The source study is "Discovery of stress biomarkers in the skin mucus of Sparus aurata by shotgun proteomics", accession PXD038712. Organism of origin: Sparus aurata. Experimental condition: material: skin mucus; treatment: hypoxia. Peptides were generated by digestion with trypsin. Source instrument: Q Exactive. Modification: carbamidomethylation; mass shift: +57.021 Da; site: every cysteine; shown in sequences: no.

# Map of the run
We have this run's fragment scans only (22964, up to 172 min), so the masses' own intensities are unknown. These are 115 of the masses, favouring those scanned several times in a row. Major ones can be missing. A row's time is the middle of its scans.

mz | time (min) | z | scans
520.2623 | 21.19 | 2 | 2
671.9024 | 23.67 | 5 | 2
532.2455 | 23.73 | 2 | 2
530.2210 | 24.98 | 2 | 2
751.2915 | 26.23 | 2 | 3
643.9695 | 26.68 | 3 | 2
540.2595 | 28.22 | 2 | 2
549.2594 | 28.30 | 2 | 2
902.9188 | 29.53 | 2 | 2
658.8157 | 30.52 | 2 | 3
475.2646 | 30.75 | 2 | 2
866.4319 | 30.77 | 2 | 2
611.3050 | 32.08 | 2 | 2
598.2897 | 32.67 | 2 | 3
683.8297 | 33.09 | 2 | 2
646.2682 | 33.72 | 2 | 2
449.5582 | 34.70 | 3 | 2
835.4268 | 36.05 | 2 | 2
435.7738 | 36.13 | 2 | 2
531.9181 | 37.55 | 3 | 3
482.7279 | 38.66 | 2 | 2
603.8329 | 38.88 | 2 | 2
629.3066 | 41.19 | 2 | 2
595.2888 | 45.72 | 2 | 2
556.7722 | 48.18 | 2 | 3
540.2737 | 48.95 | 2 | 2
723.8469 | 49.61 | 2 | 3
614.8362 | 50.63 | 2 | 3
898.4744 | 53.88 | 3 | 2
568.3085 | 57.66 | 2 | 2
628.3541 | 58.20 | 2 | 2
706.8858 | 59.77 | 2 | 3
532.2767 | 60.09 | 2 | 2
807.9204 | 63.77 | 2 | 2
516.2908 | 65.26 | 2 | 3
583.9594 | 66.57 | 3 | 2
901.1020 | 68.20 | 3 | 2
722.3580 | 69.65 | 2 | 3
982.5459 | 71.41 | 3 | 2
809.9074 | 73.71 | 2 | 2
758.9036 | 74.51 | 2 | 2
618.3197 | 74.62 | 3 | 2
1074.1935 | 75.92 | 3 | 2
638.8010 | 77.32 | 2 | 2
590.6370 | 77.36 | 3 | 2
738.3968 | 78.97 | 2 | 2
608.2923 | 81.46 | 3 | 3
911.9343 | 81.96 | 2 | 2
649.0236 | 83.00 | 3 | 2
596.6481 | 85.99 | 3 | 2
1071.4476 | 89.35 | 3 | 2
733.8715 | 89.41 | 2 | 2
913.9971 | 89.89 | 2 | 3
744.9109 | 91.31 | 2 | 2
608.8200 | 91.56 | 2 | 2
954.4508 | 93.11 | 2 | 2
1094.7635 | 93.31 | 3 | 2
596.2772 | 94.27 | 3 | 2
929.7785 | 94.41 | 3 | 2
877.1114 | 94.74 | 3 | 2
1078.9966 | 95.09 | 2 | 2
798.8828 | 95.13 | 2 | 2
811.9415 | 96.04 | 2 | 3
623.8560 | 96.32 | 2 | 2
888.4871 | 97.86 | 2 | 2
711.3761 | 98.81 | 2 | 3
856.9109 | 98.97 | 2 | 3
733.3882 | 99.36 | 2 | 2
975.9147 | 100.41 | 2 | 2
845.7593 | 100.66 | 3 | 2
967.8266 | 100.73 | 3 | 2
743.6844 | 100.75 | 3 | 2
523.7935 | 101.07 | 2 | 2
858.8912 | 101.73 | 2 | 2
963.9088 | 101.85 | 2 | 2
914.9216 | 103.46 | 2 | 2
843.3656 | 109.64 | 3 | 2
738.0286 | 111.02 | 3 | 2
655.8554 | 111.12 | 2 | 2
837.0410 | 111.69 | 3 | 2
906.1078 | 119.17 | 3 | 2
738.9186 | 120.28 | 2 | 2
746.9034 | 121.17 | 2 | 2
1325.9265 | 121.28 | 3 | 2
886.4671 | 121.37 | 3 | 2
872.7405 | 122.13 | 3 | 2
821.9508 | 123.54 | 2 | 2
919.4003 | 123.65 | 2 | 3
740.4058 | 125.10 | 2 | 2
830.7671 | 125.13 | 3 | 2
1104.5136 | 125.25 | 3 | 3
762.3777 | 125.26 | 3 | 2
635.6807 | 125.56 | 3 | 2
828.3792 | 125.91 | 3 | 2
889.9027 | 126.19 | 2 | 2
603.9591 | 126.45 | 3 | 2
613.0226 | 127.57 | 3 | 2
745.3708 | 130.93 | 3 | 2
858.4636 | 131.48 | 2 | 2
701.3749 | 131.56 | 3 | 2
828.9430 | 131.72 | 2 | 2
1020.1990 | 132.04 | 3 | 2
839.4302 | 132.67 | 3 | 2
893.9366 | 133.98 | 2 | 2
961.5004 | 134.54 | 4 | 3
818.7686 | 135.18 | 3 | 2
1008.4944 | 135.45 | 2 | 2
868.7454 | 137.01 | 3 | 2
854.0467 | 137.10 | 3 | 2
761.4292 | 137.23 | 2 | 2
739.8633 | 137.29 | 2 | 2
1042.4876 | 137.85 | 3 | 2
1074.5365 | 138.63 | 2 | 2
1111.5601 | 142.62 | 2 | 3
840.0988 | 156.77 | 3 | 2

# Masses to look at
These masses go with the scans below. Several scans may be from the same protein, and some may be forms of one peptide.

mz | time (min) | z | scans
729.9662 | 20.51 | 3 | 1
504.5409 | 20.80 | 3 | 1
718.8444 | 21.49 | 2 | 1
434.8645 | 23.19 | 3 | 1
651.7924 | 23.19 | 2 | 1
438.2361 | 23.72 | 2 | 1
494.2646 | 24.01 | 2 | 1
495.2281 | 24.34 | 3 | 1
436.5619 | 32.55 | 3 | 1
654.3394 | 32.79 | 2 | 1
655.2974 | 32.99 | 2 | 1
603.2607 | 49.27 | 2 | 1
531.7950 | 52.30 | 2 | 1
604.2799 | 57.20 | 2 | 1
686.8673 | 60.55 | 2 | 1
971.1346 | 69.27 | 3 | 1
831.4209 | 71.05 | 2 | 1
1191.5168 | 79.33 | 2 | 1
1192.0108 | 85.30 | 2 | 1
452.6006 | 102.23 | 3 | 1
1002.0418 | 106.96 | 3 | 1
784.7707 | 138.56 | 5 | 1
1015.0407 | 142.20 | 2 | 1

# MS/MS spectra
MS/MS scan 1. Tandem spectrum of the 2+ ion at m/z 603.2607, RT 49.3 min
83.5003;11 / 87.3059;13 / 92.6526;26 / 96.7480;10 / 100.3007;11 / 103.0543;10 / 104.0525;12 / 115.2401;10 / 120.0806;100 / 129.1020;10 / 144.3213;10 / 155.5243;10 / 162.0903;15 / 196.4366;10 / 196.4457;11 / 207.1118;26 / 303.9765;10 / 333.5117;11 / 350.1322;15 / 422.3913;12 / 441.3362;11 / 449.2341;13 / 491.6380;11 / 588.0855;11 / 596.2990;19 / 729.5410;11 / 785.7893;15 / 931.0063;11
Peak annotations: imm(M) at 104.0525 | imm(F) at 120.0806 | y(1)-H2O at 129.1020 | a(2) at 207.1118 | b(3) at 350.1322 | y(4) at 449.2341 | y(5) at 596.2990
Rank 1: FSDMEFSNTK
Probability correct: 90%
From: Periplakin (PPL, A0A671V0I1)

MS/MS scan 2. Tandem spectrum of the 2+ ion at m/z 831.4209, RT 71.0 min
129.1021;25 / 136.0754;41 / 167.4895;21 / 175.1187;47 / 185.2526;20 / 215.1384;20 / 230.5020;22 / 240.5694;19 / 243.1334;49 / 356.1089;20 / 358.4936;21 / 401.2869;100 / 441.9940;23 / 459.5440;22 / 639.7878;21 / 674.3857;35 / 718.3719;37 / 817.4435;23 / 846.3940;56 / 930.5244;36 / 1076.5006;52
Peak annotations: no ion series assigned
Rank 1: unidentified

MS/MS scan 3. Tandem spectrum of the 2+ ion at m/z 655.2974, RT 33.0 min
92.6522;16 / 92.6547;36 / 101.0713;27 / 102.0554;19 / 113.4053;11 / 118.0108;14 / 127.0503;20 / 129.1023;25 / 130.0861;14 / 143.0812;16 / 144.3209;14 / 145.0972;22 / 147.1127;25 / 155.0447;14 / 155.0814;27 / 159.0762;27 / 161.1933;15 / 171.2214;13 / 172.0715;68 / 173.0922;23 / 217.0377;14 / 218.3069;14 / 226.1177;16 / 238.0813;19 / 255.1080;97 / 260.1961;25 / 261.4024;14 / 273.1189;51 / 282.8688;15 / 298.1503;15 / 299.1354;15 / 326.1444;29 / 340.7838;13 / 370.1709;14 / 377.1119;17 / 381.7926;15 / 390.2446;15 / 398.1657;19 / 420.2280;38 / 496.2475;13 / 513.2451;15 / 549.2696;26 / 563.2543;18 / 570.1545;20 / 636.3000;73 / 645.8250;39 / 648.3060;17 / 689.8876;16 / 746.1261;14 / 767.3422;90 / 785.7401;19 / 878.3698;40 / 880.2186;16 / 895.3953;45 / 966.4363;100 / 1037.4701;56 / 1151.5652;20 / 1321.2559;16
Peak annotations: imm(Q) at 101.0713 | imm(E) at 102.0554 | y(1)-H2O at 129.1023 | y(1)-NH3 at 130.0861 | internal AA at 143.0812 | internal TA-CO at 145.0972 | y(1) at 147.1127 | b(2)-NH3 at 155.0447 | internal TA-H2O at 155.0814 | b(2) at 172.0715 | internal TA at 173.0922 | b(3)-H2O at 255.1080 | y(2) at 260.1961 | b(3) at 273.1189 | b(4)-H2O at 326.1444 | internal SEC at 377.1119 | b(5)-NH3 at 398.1657 | y(3) at 420.2280 | y(4) at 549.2696 | y(5) at 636.3000 | y(6) at 767.3422 | y(7)-NH3 at 878.3698 | y(7) at 895.3953 | y(8) at 966.4363 | y(9) at 1037.4701
Rank 1: GNTAAQMSECLK
Probability correct: 99%
From: a variant or close relative of Serpin B6 (LOC115569725, A0A671Z396)

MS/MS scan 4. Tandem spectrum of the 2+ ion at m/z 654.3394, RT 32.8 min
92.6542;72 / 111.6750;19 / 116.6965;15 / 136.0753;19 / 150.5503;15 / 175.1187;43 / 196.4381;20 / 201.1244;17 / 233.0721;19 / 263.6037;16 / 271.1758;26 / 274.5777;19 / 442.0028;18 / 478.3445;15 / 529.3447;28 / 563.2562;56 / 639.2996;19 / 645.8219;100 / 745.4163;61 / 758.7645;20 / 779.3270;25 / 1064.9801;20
Peak annotations: imm(Y) at 136.0753 | y(1) at 175.1187 | y(2)-NH3 at 271.1758 | y(4) at 529.3447 | b(4) at 563.2562 | parent-NH3^2 at 645.8219 | y(6) at 745.4163 | b(6) at 779.3270
Rank 1: RYQDSELQLR
Probability correct: 90%
From: Periplakin (PPL, A0A671V0I1)

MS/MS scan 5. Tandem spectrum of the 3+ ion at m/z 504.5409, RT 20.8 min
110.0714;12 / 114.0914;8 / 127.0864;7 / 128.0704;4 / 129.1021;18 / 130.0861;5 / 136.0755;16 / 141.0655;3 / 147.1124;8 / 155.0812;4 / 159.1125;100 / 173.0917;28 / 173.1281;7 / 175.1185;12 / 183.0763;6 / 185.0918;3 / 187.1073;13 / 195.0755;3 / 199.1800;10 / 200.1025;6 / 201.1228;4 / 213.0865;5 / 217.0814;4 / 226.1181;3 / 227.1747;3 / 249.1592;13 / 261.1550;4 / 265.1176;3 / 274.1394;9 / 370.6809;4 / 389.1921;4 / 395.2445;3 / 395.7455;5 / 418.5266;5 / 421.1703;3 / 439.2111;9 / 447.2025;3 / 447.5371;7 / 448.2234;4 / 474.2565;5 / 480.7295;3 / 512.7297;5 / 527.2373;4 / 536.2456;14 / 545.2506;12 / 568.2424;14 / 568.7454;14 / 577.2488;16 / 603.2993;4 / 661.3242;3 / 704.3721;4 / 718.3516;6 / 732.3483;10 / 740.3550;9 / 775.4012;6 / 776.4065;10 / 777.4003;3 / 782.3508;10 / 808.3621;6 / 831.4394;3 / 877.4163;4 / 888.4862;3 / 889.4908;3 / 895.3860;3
Peak annotations: no ion series assigned
Rank 1: no peptide assigned

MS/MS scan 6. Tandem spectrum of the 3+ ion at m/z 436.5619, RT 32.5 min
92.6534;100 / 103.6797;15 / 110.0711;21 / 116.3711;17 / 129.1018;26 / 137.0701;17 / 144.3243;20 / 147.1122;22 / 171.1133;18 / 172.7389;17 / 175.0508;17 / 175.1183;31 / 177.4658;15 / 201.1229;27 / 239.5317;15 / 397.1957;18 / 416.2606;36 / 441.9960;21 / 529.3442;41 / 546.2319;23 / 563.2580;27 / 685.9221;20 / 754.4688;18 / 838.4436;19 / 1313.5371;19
Same neutral mass as scan 4, in a different charge state and at about the same time. Recurring here: scan 4's b(4), y(1) and y(4).
Peak annotations: y(1) at 175.1183 | y(3) at 416.2606 | y(4) at 529.3442 | b(4)-NH3 at 546.2319 | b(4) at 563.2580
Rank 1: RYQDSELQLR
Probability correct: 90%
From: Periplakin (PPL, A0A671V0I1)

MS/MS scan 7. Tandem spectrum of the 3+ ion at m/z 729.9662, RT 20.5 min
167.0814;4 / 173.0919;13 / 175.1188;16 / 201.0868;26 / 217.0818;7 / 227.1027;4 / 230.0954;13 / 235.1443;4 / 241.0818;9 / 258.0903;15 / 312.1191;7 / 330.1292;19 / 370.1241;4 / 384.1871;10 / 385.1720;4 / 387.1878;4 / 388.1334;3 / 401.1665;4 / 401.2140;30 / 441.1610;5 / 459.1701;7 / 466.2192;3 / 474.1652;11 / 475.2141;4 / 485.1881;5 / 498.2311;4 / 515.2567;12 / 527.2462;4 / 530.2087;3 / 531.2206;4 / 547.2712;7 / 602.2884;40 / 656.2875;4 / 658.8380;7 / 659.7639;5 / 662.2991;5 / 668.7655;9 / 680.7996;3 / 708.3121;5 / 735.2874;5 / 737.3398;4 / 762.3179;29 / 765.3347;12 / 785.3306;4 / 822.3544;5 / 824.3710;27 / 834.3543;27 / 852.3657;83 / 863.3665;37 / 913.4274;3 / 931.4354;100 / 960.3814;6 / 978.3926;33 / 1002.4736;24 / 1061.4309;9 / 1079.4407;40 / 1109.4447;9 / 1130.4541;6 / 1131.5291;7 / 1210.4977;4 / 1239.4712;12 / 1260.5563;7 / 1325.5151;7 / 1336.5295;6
Peak annotations: y(1) at 175.1188 | internal TD at 217.0818 | internal PE at 227.1027 | internal PC-CO at 230.0954 | a(2) at 235.1443 | internal PC at 258.0903 | y(3)-NH3 at 384.1871 | y(3) at 401.2140 | internal PCTD at 474.1652 | b(8)^2 at 475.2141 | y(4)-NH3 at 498.2311 | y(4) at 515.2567 | y(9)-H2O^2 at 531.2206 | y(5) at 602.2884 | y(11)-H2O^2 at 659.7639 | y(11)^2 at 668.7655 | b(5) at 708.3121 | a(6) at 737.3398 | y(6) at 762.3179 | b(6) at 765.3347 | a(7) at 824.3710 | b(7)-H2O at 834.3543 | b(7) at 852.3657 | y(7) at 863.3665 | y(8)-H2O at 960.3814 | y(8) at 978.3926 | y(9)-H2O at 1061.4309 | y(9) at 1079.4407 | b(9) at 1109.4447 | b(10) at 1210.4977 | y(10) at 1239.4712 | b(11) at 1325.5151 | y(11) at 1336.5295
Rank 1: VYRECGSPCTDTCSNPER
Probability correct: 99%
From: VWFD domain-containing protein (A0A671WTC0)

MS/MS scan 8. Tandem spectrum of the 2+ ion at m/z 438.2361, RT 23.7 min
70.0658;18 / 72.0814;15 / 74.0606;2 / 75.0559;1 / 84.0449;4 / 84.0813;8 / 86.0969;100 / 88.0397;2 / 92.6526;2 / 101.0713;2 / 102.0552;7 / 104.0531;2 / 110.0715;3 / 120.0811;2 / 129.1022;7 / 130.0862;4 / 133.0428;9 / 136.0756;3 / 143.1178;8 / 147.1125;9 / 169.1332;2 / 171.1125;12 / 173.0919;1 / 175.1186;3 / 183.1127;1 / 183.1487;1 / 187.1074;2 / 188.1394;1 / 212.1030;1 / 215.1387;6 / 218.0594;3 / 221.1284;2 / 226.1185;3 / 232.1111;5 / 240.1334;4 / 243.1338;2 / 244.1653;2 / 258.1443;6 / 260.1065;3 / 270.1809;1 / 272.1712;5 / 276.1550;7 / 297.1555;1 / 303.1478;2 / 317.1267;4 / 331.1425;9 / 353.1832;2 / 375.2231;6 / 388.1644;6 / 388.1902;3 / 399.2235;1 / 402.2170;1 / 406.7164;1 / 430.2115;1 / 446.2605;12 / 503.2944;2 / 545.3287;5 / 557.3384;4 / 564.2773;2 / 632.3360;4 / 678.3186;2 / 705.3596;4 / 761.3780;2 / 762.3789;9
Peak annotations: imm(V) at 72.0814 | imm(E-H2O) at 84.0449 | imm(K-NH3) at 84.0813 | imm(L/I) at 86.0969 | imm(E) at 102.0552 | y(1)-H2O at 129.1022 | y(1)-NH3 at 130.0862 | imm(C(cam)) at 133.0428 | a(2) at 143.1178 | y(1) at 147.1125 | b(2) at 171.1125 | internal GC at 218.0594 | internal CV-CO at 232.1111 | y(2)-H2O at 258.1443 | internal CV at 260.1065 | internal VAV at 270.1809 | y(2) at 276.1550 | a(3) at 303.1478 | internal GCV at 317.1267 | b(3) at 331.1425 | y(6)^2 at 353.1832 | y(3) at 375.2231 | internal GCVA at 388.1644 | internal VAVE at 399.2235 | a(4) at 402.2170 | b(4) at 430.2115 | y(4) at 446.2605 | y(5) at 545.3287 | y(6) at 705.3596 | y(7) at 762.3789
Rank 1: LGCVAVEK
Probability correct: 99%
From: VWFD domain-containing protein (A0A671WTC0)

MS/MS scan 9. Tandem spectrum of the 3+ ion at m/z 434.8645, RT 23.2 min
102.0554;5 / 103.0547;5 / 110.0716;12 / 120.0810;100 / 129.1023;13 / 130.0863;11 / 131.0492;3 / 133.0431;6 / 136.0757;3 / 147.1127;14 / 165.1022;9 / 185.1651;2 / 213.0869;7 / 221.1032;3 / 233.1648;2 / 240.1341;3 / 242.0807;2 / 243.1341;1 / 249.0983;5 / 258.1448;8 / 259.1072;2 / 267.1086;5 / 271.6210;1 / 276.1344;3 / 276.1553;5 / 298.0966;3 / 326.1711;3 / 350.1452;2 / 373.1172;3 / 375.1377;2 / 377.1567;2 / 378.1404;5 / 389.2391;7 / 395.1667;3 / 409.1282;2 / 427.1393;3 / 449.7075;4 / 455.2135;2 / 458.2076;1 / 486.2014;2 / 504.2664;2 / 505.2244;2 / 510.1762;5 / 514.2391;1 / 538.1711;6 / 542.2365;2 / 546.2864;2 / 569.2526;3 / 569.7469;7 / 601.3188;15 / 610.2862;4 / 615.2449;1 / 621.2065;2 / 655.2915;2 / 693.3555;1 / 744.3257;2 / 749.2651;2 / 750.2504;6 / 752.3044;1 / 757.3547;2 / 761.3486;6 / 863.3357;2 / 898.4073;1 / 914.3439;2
Peak annotations: imm(E) at 102.0554 | imm(H) at 110.0716 | imm(F) at 120.0810 | y(1)-H2O at 129.1023 | y(1)-NH3 at 130.0863 | imm(C(cam)) at 133.0431 | y(1) at 147.1127 | internal PD at 213.0869 | internal IE at 243.1341 | internal EH-H2O at 249.0983 | y(2)-H2O at 258.1448 | b(2)-NH3 at 259.1072 | internal EH at 267.1086 | b(4)^2 at 271.6210 | b(2) at 276.1344 | y(2) at 276.1553 | internal HC at 298.0966 | internal PDI at 326.1711 | internal CPD at 373.1172 | internal QEH-H2O at 377.1567 | y(3) at 389.2391 | internal QEH at 395.1667 | internal EHC-H2O at 409.1282 | internal EHC at 427.1393 | y(7)^2 at 449.7075 | internal PDIE at 455.2135 | internal CPDI at 486.2014 | y(4) at 504.2664 | y(8)-H2O^2 at 505.2244 | internal HCPD at 510.1762 | a(4) at 514.2391 | b(4) at 542.2365 | y(9)-H2O^2 at 569.2526 | y(9)-NH3^2 at 569.7469 | y(5) at 601.3188 | y(6)-NH3 at 744.3257 | y(6) at 761.3486 | y(7) at 898.4073 | b(7) at 914.3439
Rank 1: FQEHCPDIEK
Probability correct: 99%
From: Periplakin (PPL, A0A671V0I1)

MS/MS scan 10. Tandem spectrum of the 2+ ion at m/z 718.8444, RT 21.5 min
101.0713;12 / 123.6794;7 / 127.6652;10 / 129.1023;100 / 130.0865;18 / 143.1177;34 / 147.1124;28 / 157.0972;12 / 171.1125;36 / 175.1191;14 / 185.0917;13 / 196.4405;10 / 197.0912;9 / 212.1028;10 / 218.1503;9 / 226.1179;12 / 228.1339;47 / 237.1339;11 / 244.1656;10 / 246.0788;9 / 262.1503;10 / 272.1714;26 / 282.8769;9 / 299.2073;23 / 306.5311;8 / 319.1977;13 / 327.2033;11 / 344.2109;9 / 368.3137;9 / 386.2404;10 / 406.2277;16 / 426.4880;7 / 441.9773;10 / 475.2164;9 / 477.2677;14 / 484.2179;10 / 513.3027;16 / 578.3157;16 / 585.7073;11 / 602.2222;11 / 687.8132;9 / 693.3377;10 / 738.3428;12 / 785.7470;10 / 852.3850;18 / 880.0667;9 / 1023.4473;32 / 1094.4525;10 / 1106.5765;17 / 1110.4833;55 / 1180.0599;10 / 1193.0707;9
Peak annotations: y(1)-H2O at 129.1023 | y(1)-NH3 at 130.0865 | a(2) at 143.1177 | y(1) at 147.1124 | internal GV at 157.0972 | b(2) at 171.1125 | y(2) at 218.1503 | b(3) at 228.1339 | a(4) at 299.2073 | y(3) at 319.1977 | b(4) at 327.2033 | y(4) at 406.2277 | y(5) at 477.2677 | y(6) at 578.3157 | y(7) at 738.3428 | y(8) at 852.3850 | y(10) at 1023.4473 | y(11) at 1110.4833
Rank 1: GLGVSGNNCTASTAK
Probability correct: 99%
From: Nucleoporin NUP188 (NUP188, A0A671W7S5)

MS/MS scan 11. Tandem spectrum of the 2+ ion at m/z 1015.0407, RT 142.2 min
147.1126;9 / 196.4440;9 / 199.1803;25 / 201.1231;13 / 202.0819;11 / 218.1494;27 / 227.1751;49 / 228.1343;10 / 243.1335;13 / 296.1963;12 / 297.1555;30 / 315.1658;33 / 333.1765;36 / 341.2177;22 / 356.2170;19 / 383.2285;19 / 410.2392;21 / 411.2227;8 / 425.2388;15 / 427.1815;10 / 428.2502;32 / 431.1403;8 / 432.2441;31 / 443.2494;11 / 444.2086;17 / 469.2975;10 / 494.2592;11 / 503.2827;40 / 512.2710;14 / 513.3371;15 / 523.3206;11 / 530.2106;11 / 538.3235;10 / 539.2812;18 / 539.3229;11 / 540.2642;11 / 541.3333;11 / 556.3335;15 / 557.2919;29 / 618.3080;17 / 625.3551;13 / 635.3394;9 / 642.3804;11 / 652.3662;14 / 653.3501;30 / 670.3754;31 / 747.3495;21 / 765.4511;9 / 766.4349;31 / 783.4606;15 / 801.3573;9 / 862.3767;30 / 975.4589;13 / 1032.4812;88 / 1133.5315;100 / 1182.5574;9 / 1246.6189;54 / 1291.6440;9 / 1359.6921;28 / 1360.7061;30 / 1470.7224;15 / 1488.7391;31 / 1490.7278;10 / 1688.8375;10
Peak annotations: y(1) at 147.1126 | a(2) at 199.1803 | y(2)-NH3 at 201.1231 | internal NS at 202.0819 | y(2) at 218.1494 | b(2) at 227.1751 | internal LN at 228.1343 | internal LE at 243.1335 | y(3)-H2O at 315.1658 | y(3) at 333.1765 | b(3) at 341.2177 | internal LEL at 356.2170 | b(4)-H2O at 410.2392 | b(4)-NH3 at 411.2227 | b(4) at 428.2502 | internal DEDA at 431.1403 | y(4) at 432.2441 | internal SLEL at 443.2494 | internal NSLE at 444.2086 | internal LELL at 469.2975 | y(5) at 503.2827 | a(5) at 513.3371 | b(5)-H2O at 523.3206 | b(5) at 541.3333 | y(6) at 618.3080 | a(6) at 642.3804 | b(6)-H2O at 652.3662 | b(6)-NH3 at 653.3501 | b(6) at 670.3754 | y(7) at 747.3495 | b(7)-H2O at 765.4511 | b(7)-NH3 at 766.4349 | b(7) at 783.4606 | y(8) at 862.3767 | y(9) at 975.4589 | y(10) at 1032.4812 | y(11) at 1133.5315 | y(12) at 1246.6189 | y(13) at 1359.6921 | y(13) M+1 at 1360.7061 | y(14)-H2O at 1470.7224 | y(14) at 1488.7391
Rank 1: ILNSLELLTGLDEDAVDAK
Probability correct: 99%
From: Periplakin (PPL, A0A671V0I1)

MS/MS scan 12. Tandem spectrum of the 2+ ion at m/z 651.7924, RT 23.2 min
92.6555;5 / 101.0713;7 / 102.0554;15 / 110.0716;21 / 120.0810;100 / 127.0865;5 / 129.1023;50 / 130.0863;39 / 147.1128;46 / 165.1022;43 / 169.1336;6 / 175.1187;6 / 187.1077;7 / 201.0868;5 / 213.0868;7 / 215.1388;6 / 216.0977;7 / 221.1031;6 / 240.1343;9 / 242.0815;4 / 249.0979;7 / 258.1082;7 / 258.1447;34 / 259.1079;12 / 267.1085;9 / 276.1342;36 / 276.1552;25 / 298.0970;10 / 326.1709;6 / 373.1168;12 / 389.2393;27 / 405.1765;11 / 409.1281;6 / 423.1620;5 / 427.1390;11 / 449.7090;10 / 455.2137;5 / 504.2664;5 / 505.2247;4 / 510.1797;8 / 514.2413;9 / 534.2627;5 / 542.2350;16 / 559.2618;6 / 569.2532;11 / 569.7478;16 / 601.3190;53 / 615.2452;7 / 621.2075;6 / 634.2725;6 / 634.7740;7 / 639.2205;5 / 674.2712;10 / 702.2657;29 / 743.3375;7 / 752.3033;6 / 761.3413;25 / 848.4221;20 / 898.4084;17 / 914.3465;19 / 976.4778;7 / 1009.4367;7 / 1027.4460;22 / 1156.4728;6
Same neutral mass as scan 9, in a different charge state and at about the same time. Recurring here: that scan's b(7), y(1), y(2), y(3), y(4), y(5), y(7) and y(7)^2.
Peak annotations: imm(Q) at 101.0713 | imm(E) at 102.0554 | imm(H) at 110.0716 | imm(F) at 120.0810 | y(1)-H2O at 129.1023 | y(1)-NH3 at 130.0863 | y(1) at 147.1128 | internal PD at 213.0868 | internal EH-H2O at 249.0979 | internal QE at 258.1082 | y(2)-H2O at 258.1447 | b(2)-NH3 at 259.1079 | internal EH at 267.1085 | b(2) at 276.1342 | y(2) at 276.1552 | internal HC at 298.0970 | internal PDI at 326.1709 | internal CPD at 373.1168 | y(3) at 389.2393 | b(3) at 405.1765 | internal EHC-H2O at 409.1281 | internal EHC at 427.1390 | y(7)^2 at 449.7090 | internal PDIE at 455.2137 | y(4) at 504.2664 | y(8)-H2O^2 at 505.2247 | internal HCPD at 510.1797 | a(4) at 514.2413 | b(4) at 542.2350 | y(9)-H2O^2 at 569.2532 | y(9)-NH3^2 at 569.7478 | y(5) at 601.3190 | a(5) at 674.2712 | b(5) at 702.2657 | y(6)-H2O at 743.3375 | y(7) at 898.4084 | b(7) at 914.3465 | b(9) at 1156.4728
Rank 1: FQEHCPDIEK
Probability correct: 99%
From: Periplakin (PPL, A0A671V0I1)

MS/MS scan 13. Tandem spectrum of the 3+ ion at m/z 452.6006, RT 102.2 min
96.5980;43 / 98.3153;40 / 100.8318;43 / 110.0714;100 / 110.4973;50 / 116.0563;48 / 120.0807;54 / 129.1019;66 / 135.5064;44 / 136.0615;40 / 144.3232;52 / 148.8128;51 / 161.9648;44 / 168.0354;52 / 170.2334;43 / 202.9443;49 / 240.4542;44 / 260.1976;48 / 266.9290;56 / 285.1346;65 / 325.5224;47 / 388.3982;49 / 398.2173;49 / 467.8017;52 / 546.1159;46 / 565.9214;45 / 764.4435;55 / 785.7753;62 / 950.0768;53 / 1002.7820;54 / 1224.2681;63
Peak annotations: imm(H) at 110.0714 | imm(F) at 120.0807 | y(1)-H2O at 129.1019 | y(2) at 260.1976 | b(2) at 285.1346 | b(3) at 398.2173
Rank 1: FHLAGIKPMTLK
Probability correct: 90%
From: RNA helicase (A0A671U2Z6)

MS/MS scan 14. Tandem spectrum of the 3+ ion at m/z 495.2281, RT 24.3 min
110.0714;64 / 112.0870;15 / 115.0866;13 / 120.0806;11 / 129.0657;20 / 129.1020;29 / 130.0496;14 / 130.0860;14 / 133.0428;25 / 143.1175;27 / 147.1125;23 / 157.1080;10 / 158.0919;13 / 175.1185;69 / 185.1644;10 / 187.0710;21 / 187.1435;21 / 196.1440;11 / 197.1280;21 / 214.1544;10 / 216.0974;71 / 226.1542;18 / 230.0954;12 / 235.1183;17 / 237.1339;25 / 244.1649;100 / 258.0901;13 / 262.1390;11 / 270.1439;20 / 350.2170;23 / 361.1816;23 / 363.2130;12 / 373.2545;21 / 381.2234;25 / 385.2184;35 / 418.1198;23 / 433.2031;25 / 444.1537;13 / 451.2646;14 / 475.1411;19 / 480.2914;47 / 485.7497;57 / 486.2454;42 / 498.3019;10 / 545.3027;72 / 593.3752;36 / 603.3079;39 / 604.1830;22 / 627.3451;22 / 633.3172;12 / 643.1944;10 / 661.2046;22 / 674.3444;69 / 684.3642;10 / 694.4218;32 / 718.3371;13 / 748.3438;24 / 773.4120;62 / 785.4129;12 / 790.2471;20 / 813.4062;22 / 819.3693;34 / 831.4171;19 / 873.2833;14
Peak annotations: imm(H) at 110.0714 | y(1)-H2O at 129.1020 | y(1)-NH3 at 130.0860 | a(1) at 133.0428 | y(1) at 147.1125 | y(2)-H2O at 226.1542 | a(2) at 230.0954 | y(2) at 244.1649 | b(2) at 258.0901 | internal LVH at 350.2170 | y(3)-H2O at 363.2130 | y(3) at 381.2234 | b(3) at 418.1198 | internal PCGE at 444.1537 | internal TLVH at 451.2646 | b(4) at 475.1411 | y(4) at 480.2914 | y(5) at 593.3752 | b(5) at 604.1830 | b(6)-H2O at 643.1944 | b(6) at 661.2046 | y(6) at 694.4218 | b(7) at 790.2471 | b(8)-H2O at 873.2833
Rank 1: CPCGEGETLVHPK
Probability correct: 98%
From: VWFD domain-containing protein (A0A671WTC0)
Probable co-eluting peptide: RLDLEGER [z=2] - y(1) at 175.1185 | y(3) at 361.1816 | b(3) at 385.2184 | b(4) at 498.3019 | y(5) at 603.3079 | b(5) at 627.3451 | b(6) at 684.3642 | y(6) at 718.3371 | b(7) at 813.4062 | y(7) at 831.4171

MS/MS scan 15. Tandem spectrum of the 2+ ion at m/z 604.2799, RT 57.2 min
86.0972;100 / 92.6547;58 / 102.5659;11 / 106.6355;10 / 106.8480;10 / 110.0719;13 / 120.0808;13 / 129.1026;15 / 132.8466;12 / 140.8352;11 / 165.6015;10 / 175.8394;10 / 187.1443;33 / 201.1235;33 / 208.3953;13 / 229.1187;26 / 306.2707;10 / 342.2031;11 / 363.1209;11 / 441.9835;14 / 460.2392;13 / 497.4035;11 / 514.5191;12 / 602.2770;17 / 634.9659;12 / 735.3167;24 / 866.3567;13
Peak annotations: imm(L/I) at 86.0972 | y(1)-H2O at 129.1026 | a(2) at 201.1235 | b(2) at 229.1187 | b(3) at 342.2031 | y(6)-H2O at 602.2770 | y(7) at 735.3167 | y(8) at 866.3567
Rank 1: LDLMDEGTDAK
Probability correct: 90%
From: Dynamin-2 (DNM2, A0A671YUL6)

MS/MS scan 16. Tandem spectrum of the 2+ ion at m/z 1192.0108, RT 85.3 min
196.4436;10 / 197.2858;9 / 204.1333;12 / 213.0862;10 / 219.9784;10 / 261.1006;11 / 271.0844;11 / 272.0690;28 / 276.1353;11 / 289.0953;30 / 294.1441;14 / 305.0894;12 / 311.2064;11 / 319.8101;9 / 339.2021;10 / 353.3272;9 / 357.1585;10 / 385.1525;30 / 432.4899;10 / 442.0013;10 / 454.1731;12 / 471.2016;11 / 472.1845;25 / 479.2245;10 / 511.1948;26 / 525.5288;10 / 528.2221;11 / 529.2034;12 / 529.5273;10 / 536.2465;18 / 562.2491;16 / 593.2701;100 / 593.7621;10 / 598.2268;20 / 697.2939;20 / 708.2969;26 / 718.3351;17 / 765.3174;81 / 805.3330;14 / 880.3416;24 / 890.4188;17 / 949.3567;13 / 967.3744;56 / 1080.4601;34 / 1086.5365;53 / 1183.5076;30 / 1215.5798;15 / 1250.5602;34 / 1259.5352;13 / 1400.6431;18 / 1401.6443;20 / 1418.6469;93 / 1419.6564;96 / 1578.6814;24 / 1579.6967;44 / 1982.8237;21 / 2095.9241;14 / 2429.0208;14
Peak annotations: a(2) at 261.1006 | b(2)-H2O at 271.0844 | b(2)-NH3 at 272.0690 | b(2) at 289.0953 | internal SGC at 305.0894 | internal PAGL at 339.2021 | internal VCP at 357.1585 | b(3)-NH3 at 385.1525 | b(4)-H2O at 471.2016 | b(4)-NH3 at 472.1845 | y(4) at 479.2245 | b(5)-H2O at 528.2221 | b(5)-NH3 at 529.2034 | y(5) at 536.2465 | y(6) at 593.2701 | y(7) at 708.2969 | y(8) at 765.3174 | b(7) at 805.3330 | y(9) at 880.3416 | y(10)-H2O at 949.3567 | y(10) at 967.3744 | y(11) at 1080.4601 | parent-NH3^2 at 1183.5076 | y(13) at 1250.5602 | y(15)-H2O at 1400.6431 | y(15)-H2O M+1 at 1401.6443 | y(15) at 1418.6469 | y(15) M+1 at 1419.6564 | y(16) at 1578.6814 | y(16) M+1 at 1579.6967
Rank 1: QCISGCVCPAGLLSDGN[Deamidated]GGCTAK
Probability correct: 99%
From: VWFD domain-containing protein (A0A671WTC0)

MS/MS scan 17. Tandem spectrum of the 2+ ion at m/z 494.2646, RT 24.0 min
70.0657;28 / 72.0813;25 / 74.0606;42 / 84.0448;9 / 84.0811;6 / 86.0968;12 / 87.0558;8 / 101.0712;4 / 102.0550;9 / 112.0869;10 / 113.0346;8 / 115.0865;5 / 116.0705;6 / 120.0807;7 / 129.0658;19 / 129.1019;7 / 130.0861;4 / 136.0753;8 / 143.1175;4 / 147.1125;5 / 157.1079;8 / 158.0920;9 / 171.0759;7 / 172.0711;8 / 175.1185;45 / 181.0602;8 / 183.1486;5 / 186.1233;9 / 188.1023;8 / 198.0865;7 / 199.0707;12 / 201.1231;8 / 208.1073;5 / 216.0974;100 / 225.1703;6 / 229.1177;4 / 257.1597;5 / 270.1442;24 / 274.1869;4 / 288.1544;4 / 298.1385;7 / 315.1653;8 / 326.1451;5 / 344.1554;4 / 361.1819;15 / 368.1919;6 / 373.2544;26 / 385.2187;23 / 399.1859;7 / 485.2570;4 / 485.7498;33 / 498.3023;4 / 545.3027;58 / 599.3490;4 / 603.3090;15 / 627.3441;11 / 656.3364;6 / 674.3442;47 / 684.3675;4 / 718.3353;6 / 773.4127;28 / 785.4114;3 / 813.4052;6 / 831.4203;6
Peak annotations: imm(E-H2O) at 84.0448 | imm(L/I) at 86.0968 | imm(E) at 102.0550 | imm(R-NH3) at 112.0869 | y(1)-H2O at 157.1079 | y(1)-NH3 at 158.0920 | y(1) at 175.1185 | y(3)-NH3 at 344.1554 | y(3) at 361.1819 | b(3)-NH3 at 368.1919 | b(3) at 385.2187 | parent-H2O^2 at 485.2570 | parent-NH3^2 at 485.7498 | b(4) at 498.3023 | a(5) at 599.3490 | y(5) at 603.3090 | b(5) at 627.3441 | b(6) at 684.3675 | y(6) at 718.3353 | a(7) at 785.4114 | b(7) at 813.4052 | y(7) at 831.4203
Rank 1: RLDLEGER
Probability correct: 99%
From: Periplakin (PPL, A0A671V0I1)
Probable co-eluting peptide: TNVEGDVVR [z=2] - b(2) at 216.0974 | y(2) at 274.1869 | b(3) at 315.1653 | y(3) at 373.2544 | y(5) at 545.3027 | y(6) at 674.3442 | y(7) at 773.4127

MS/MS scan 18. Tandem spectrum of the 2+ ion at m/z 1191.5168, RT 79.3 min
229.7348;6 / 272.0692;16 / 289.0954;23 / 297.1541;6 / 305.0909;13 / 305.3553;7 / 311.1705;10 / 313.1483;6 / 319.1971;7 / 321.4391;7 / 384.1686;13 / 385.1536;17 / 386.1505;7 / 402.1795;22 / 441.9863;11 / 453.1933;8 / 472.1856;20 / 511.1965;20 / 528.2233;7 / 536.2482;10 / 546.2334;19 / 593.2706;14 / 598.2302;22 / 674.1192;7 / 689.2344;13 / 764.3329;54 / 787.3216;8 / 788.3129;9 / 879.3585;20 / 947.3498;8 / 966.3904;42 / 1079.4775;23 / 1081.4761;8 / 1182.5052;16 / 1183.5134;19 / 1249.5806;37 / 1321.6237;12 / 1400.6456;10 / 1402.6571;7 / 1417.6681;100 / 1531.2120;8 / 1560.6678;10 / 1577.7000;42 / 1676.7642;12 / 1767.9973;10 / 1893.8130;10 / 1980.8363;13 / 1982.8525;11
Against scan 16, this peptide measures about 0.99 Da lighter. Shared peaks include scan 16's b(2), y(5) and y(6). Moved by the same mass: scan 16's y(8) to 764.3329, y(9) to 879.3585, y(10) to 966.3904, y(11) to 1079.4775, y(13) to 1249.5806.
Peak annotations: b(2)-NH3 at 272.0692 | b(2) at 289.0954 | internal SGC at 305.0909 | y(3) at 319.1971 | b(3)-H2O at 384.1686 | b(3)-NH3 at 385.1536 | internal CPAG at 386.1505 | b(3) at 402.1795 | b(4)-NH3 at 472.1856 | b(5)-H2O at 528.2233 | y(5) at 536.2482 | b(5) at 546.2334 | y(6) at 593.2706 | b(6)-NH3 at 689.2344 | y(8) at 764.3329 | b(7)-H2O at 787.3216 | y(9) at 879.3585 | b(8)-H2O at 947.3498 | y(10) at 966.3904 | y(11) at 1079.4775 | parent-H2O^2 at 1182.5052 | y(13) at 1249.5806 | y(15)-NH3 at 1400.6456 | y(15) at 1417.6681 | y(16)-NH3 at 1560.6678 | y(16) at 1577.7000 | y(17) at 1676.7642 | y(19) at 1893.8130 | y(20) at 1980.8363
Rank 1: QCISGCVCPAGLLSDGNGGCTAK
Probability correct: 99%
From: VWFD domain-containing protein (A0A671WTC0)

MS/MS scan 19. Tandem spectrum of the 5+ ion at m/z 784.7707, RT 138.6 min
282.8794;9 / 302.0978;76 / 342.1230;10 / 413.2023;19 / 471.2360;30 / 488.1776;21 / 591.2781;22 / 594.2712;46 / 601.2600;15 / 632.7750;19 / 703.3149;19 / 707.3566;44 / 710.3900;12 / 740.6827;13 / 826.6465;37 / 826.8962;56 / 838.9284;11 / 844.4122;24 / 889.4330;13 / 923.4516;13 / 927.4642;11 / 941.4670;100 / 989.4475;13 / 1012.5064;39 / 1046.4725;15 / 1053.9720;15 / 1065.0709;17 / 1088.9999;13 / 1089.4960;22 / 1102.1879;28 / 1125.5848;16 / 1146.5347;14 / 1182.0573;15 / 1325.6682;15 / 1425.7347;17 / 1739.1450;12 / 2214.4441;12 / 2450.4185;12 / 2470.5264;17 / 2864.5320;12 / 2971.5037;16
Peak annotations: internal GED at 302.0978 | internal DLPS at 413.2023 | y(9)^2 at 471.2360 | b(5)-H2O at 488.1776 | y(6) at 594.2712 | b(6)-H2O at 601.2600 | y(7) at 707.3566 | y(8) at 844.4122 | y(17)^2 at 889.4330 | y(9)-H2O at 923.4516 | y(9) at 941.4670 | b(18)-H2O^2 at 989.4475 | y(10) at 1012.5064 | y(11) at 1125.5848 | y(13) at 1325.6682
Rank 1: GFGEDLPSVENEVEEHNIFHSEVEALAPHISTSGDK
Probability correct: 60%
From: Periplakin (PPL, A0A671V0I1), if the peptide is right

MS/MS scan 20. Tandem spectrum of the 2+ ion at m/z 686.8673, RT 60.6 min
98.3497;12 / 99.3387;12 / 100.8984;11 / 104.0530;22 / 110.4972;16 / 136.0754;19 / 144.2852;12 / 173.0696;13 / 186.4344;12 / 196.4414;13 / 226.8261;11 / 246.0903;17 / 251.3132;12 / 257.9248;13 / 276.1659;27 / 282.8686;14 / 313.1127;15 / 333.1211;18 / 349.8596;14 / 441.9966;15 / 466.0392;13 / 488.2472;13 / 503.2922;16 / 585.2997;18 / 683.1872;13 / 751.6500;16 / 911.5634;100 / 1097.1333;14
Peak annotations: imm(M) at 104.0530 | b(2) at 246.0903 | b(3) at 333.1211 | y(5) at 503.2922 | y(9) at 911.5634
Rank 1: MNSEPVVIVSAAR
Probability correct: 90%
From: Acetyl-CoA acetyltransferase 2 (ACAT2, A0A671V261)

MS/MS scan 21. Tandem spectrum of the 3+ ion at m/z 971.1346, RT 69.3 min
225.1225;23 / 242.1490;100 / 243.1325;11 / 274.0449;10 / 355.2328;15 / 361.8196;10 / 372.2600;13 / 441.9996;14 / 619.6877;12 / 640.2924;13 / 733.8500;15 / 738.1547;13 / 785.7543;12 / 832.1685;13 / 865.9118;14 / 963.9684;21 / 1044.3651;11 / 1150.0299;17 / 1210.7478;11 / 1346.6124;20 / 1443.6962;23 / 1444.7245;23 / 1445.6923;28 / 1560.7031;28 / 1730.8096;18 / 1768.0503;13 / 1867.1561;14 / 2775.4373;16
Peak annotations: b(2)-NH3 at 225.1225 | b(2) at 242.1490 | internal IE at 243.1325 | b(3) at 355.2328 | y(3) at 372.2600 | y(16)^2 at 865.9118 | y(18)^2 at 963.9684 | y(22)^2 at 1150.0299 | y(12) at 1346.6124 | y(13) at 1445.6923 | y(14) at 1560.7031 | y(16) at 1730.8096
Rank 1: LQIEEGAEDPVAVDVSEQQNGSEDKPK
Probability correct: 90%
From: EF-hand domain family, member D2 (EFHD2, A0A671TVG7)

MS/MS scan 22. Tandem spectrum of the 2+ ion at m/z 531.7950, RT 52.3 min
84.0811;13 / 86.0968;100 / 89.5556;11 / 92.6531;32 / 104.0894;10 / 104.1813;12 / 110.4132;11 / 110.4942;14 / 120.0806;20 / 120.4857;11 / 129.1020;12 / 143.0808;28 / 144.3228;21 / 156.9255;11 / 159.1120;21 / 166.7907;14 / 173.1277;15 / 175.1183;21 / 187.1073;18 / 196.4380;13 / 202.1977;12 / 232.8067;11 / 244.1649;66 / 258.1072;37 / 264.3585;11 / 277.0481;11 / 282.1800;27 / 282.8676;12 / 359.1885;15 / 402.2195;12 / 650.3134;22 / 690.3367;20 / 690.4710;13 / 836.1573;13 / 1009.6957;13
Peak annotations: no ion series assigned
Rank 1: unknown

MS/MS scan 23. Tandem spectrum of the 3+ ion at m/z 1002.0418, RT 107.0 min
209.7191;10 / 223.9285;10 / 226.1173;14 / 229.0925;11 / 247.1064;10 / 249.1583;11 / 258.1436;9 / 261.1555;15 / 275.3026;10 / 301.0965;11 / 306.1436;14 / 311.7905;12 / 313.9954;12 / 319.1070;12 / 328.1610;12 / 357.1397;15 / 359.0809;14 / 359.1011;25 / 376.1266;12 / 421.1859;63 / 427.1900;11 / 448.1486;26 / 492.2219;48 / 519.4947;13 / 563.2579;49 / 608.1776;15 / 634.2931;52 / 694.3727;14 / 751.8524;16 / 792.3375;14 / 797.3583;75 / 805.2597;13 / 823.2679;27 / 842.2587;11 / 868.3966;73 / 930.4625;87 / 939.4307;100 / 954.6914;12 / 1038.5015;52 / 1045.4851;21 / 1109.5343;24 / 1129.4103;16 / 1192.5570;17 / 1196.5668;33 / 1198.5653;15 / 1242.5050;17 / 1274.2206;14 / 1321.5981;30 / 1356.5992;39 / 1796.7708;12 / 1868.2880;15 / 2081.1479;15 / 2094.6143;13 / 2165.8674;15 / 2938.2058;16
Peak annotations: internal SAV at 258.1436 | y(2) at 261.1555 | internal CSA-H2O at 301.0965 | internal AAY at 306.1436 | internal CSA at 319.1070 | b(3)-H2O at 359.1011 | internal CNT at 376.1266 | y(3) at 421.1859 | b(4) at 448.1486 | y(4) at 492.2219 | y(5) at 563.2579 | b(5) at 608.1776 | y(6) at 634.2931 | y(7) at 797.3583 | b(7)-H2O at 805.2597 | b(7) at 823.2679 | y(8) at 868.3966 | y(9) at 939.4307 | y(10) at 1038.5015 | y(11) at 1109.5343 | y(12) at 1196.5668 | y(13) at 1356.5992
Rank 1: DTCACNTGGDCECFCSAVAAYAAACNK
Probability correct: 99%
From: VWFD domain-containing protein (A0A671WTC0)

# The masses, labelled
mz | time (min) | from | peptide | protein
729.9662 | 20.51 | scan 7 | VYRECGSPCTDTCSNPER | VWFD domain-containing protein (A0A671WTC0)
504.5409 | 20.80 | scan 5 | not assigned | -
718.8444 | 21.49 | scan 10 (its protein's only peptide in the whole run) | GLGVSGNNCTASTAK | NUP188 (rests on one peptide)
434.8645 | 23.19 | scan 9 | FQEHCPDIEK | PPL
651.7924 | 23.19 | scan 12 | FQEHCPDIEK | PPL
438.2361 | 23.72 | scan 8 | LGCVAVEK | VWFD domain-containing protein (A0A671WTC0)
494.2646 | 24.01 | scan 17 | RLDLEGER | PPL
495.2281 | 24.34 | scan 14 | CPCGEGETLVHPK | VWFD domain-containing protein (A0A671WTC0)
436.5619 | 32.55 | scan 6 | RYQDSELQLR | PPL
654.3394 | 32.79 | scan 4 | RYQDSELQLR | PPL
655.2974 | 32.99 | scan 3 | GNTAAQMSECLK | a variant or close relative of Serpin B6 (A0A671Z396)
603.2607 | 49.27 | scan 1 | FSDMEFSNTK | PPL
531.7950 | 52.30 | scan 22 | not assigned | -
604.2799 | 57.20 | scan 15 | LDLMDEGTDAK | DNM2
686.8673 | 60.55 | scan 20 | MNSEPVVIVSAAR | ACAT2
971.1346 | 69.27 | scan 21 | LQIEEGAEDPVAVDVSEQQNGSEDKPK | EFHD2
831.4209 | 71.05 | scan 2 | not assigned | -
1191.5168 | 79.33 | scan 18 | QCISGCVCPAGLLSDGNGGCTAK | VWFD domain-containing protein (A0A671WTC0)
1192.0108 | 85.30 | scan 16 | QCISGCVCPAGLLSDGN[Deamidated]GGCTAK | VWFD domain-containing protein (A0A671WTC0)
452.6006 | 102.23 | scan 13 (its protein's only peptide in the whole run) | FHLAGIKPMTLK | RNA helicase (A0A671U2Z6) (rests on one peptide)
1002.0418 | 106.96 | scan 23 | DTCACNTGGDCECFCSAVAAYAAACNK | VWFD domain-containing protein (A0A671WTC0)
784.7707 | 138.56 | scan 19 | GFGEDLPSVENEVEEHNIFHSEVEALAPHISTSGDK (uncertain) | PPL, if the peptide is right
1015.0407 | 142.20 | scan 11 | ILNSLELLTGLDEDAVDAK | PPL

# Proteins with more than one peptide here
- Scans 1, 4, 6, 9, 11, 12 and 17: 5 peptides of Periplakin (PPL, A0A671V0I1). These scans cover residues 71-89, 690-699, 1202-1211, 1323-1330 and 1546-1555 of its 1758 residues. Scan 19 may belong here too.
- Scans 7, 8, 14, 16, 18 and 23: 5 peptides of VWFD domain-containing protein (A0A671WTC0). These scans cover residues 271-288, 314-321, 683-695, 759-781 and 1041-1067 of its 1322 residues.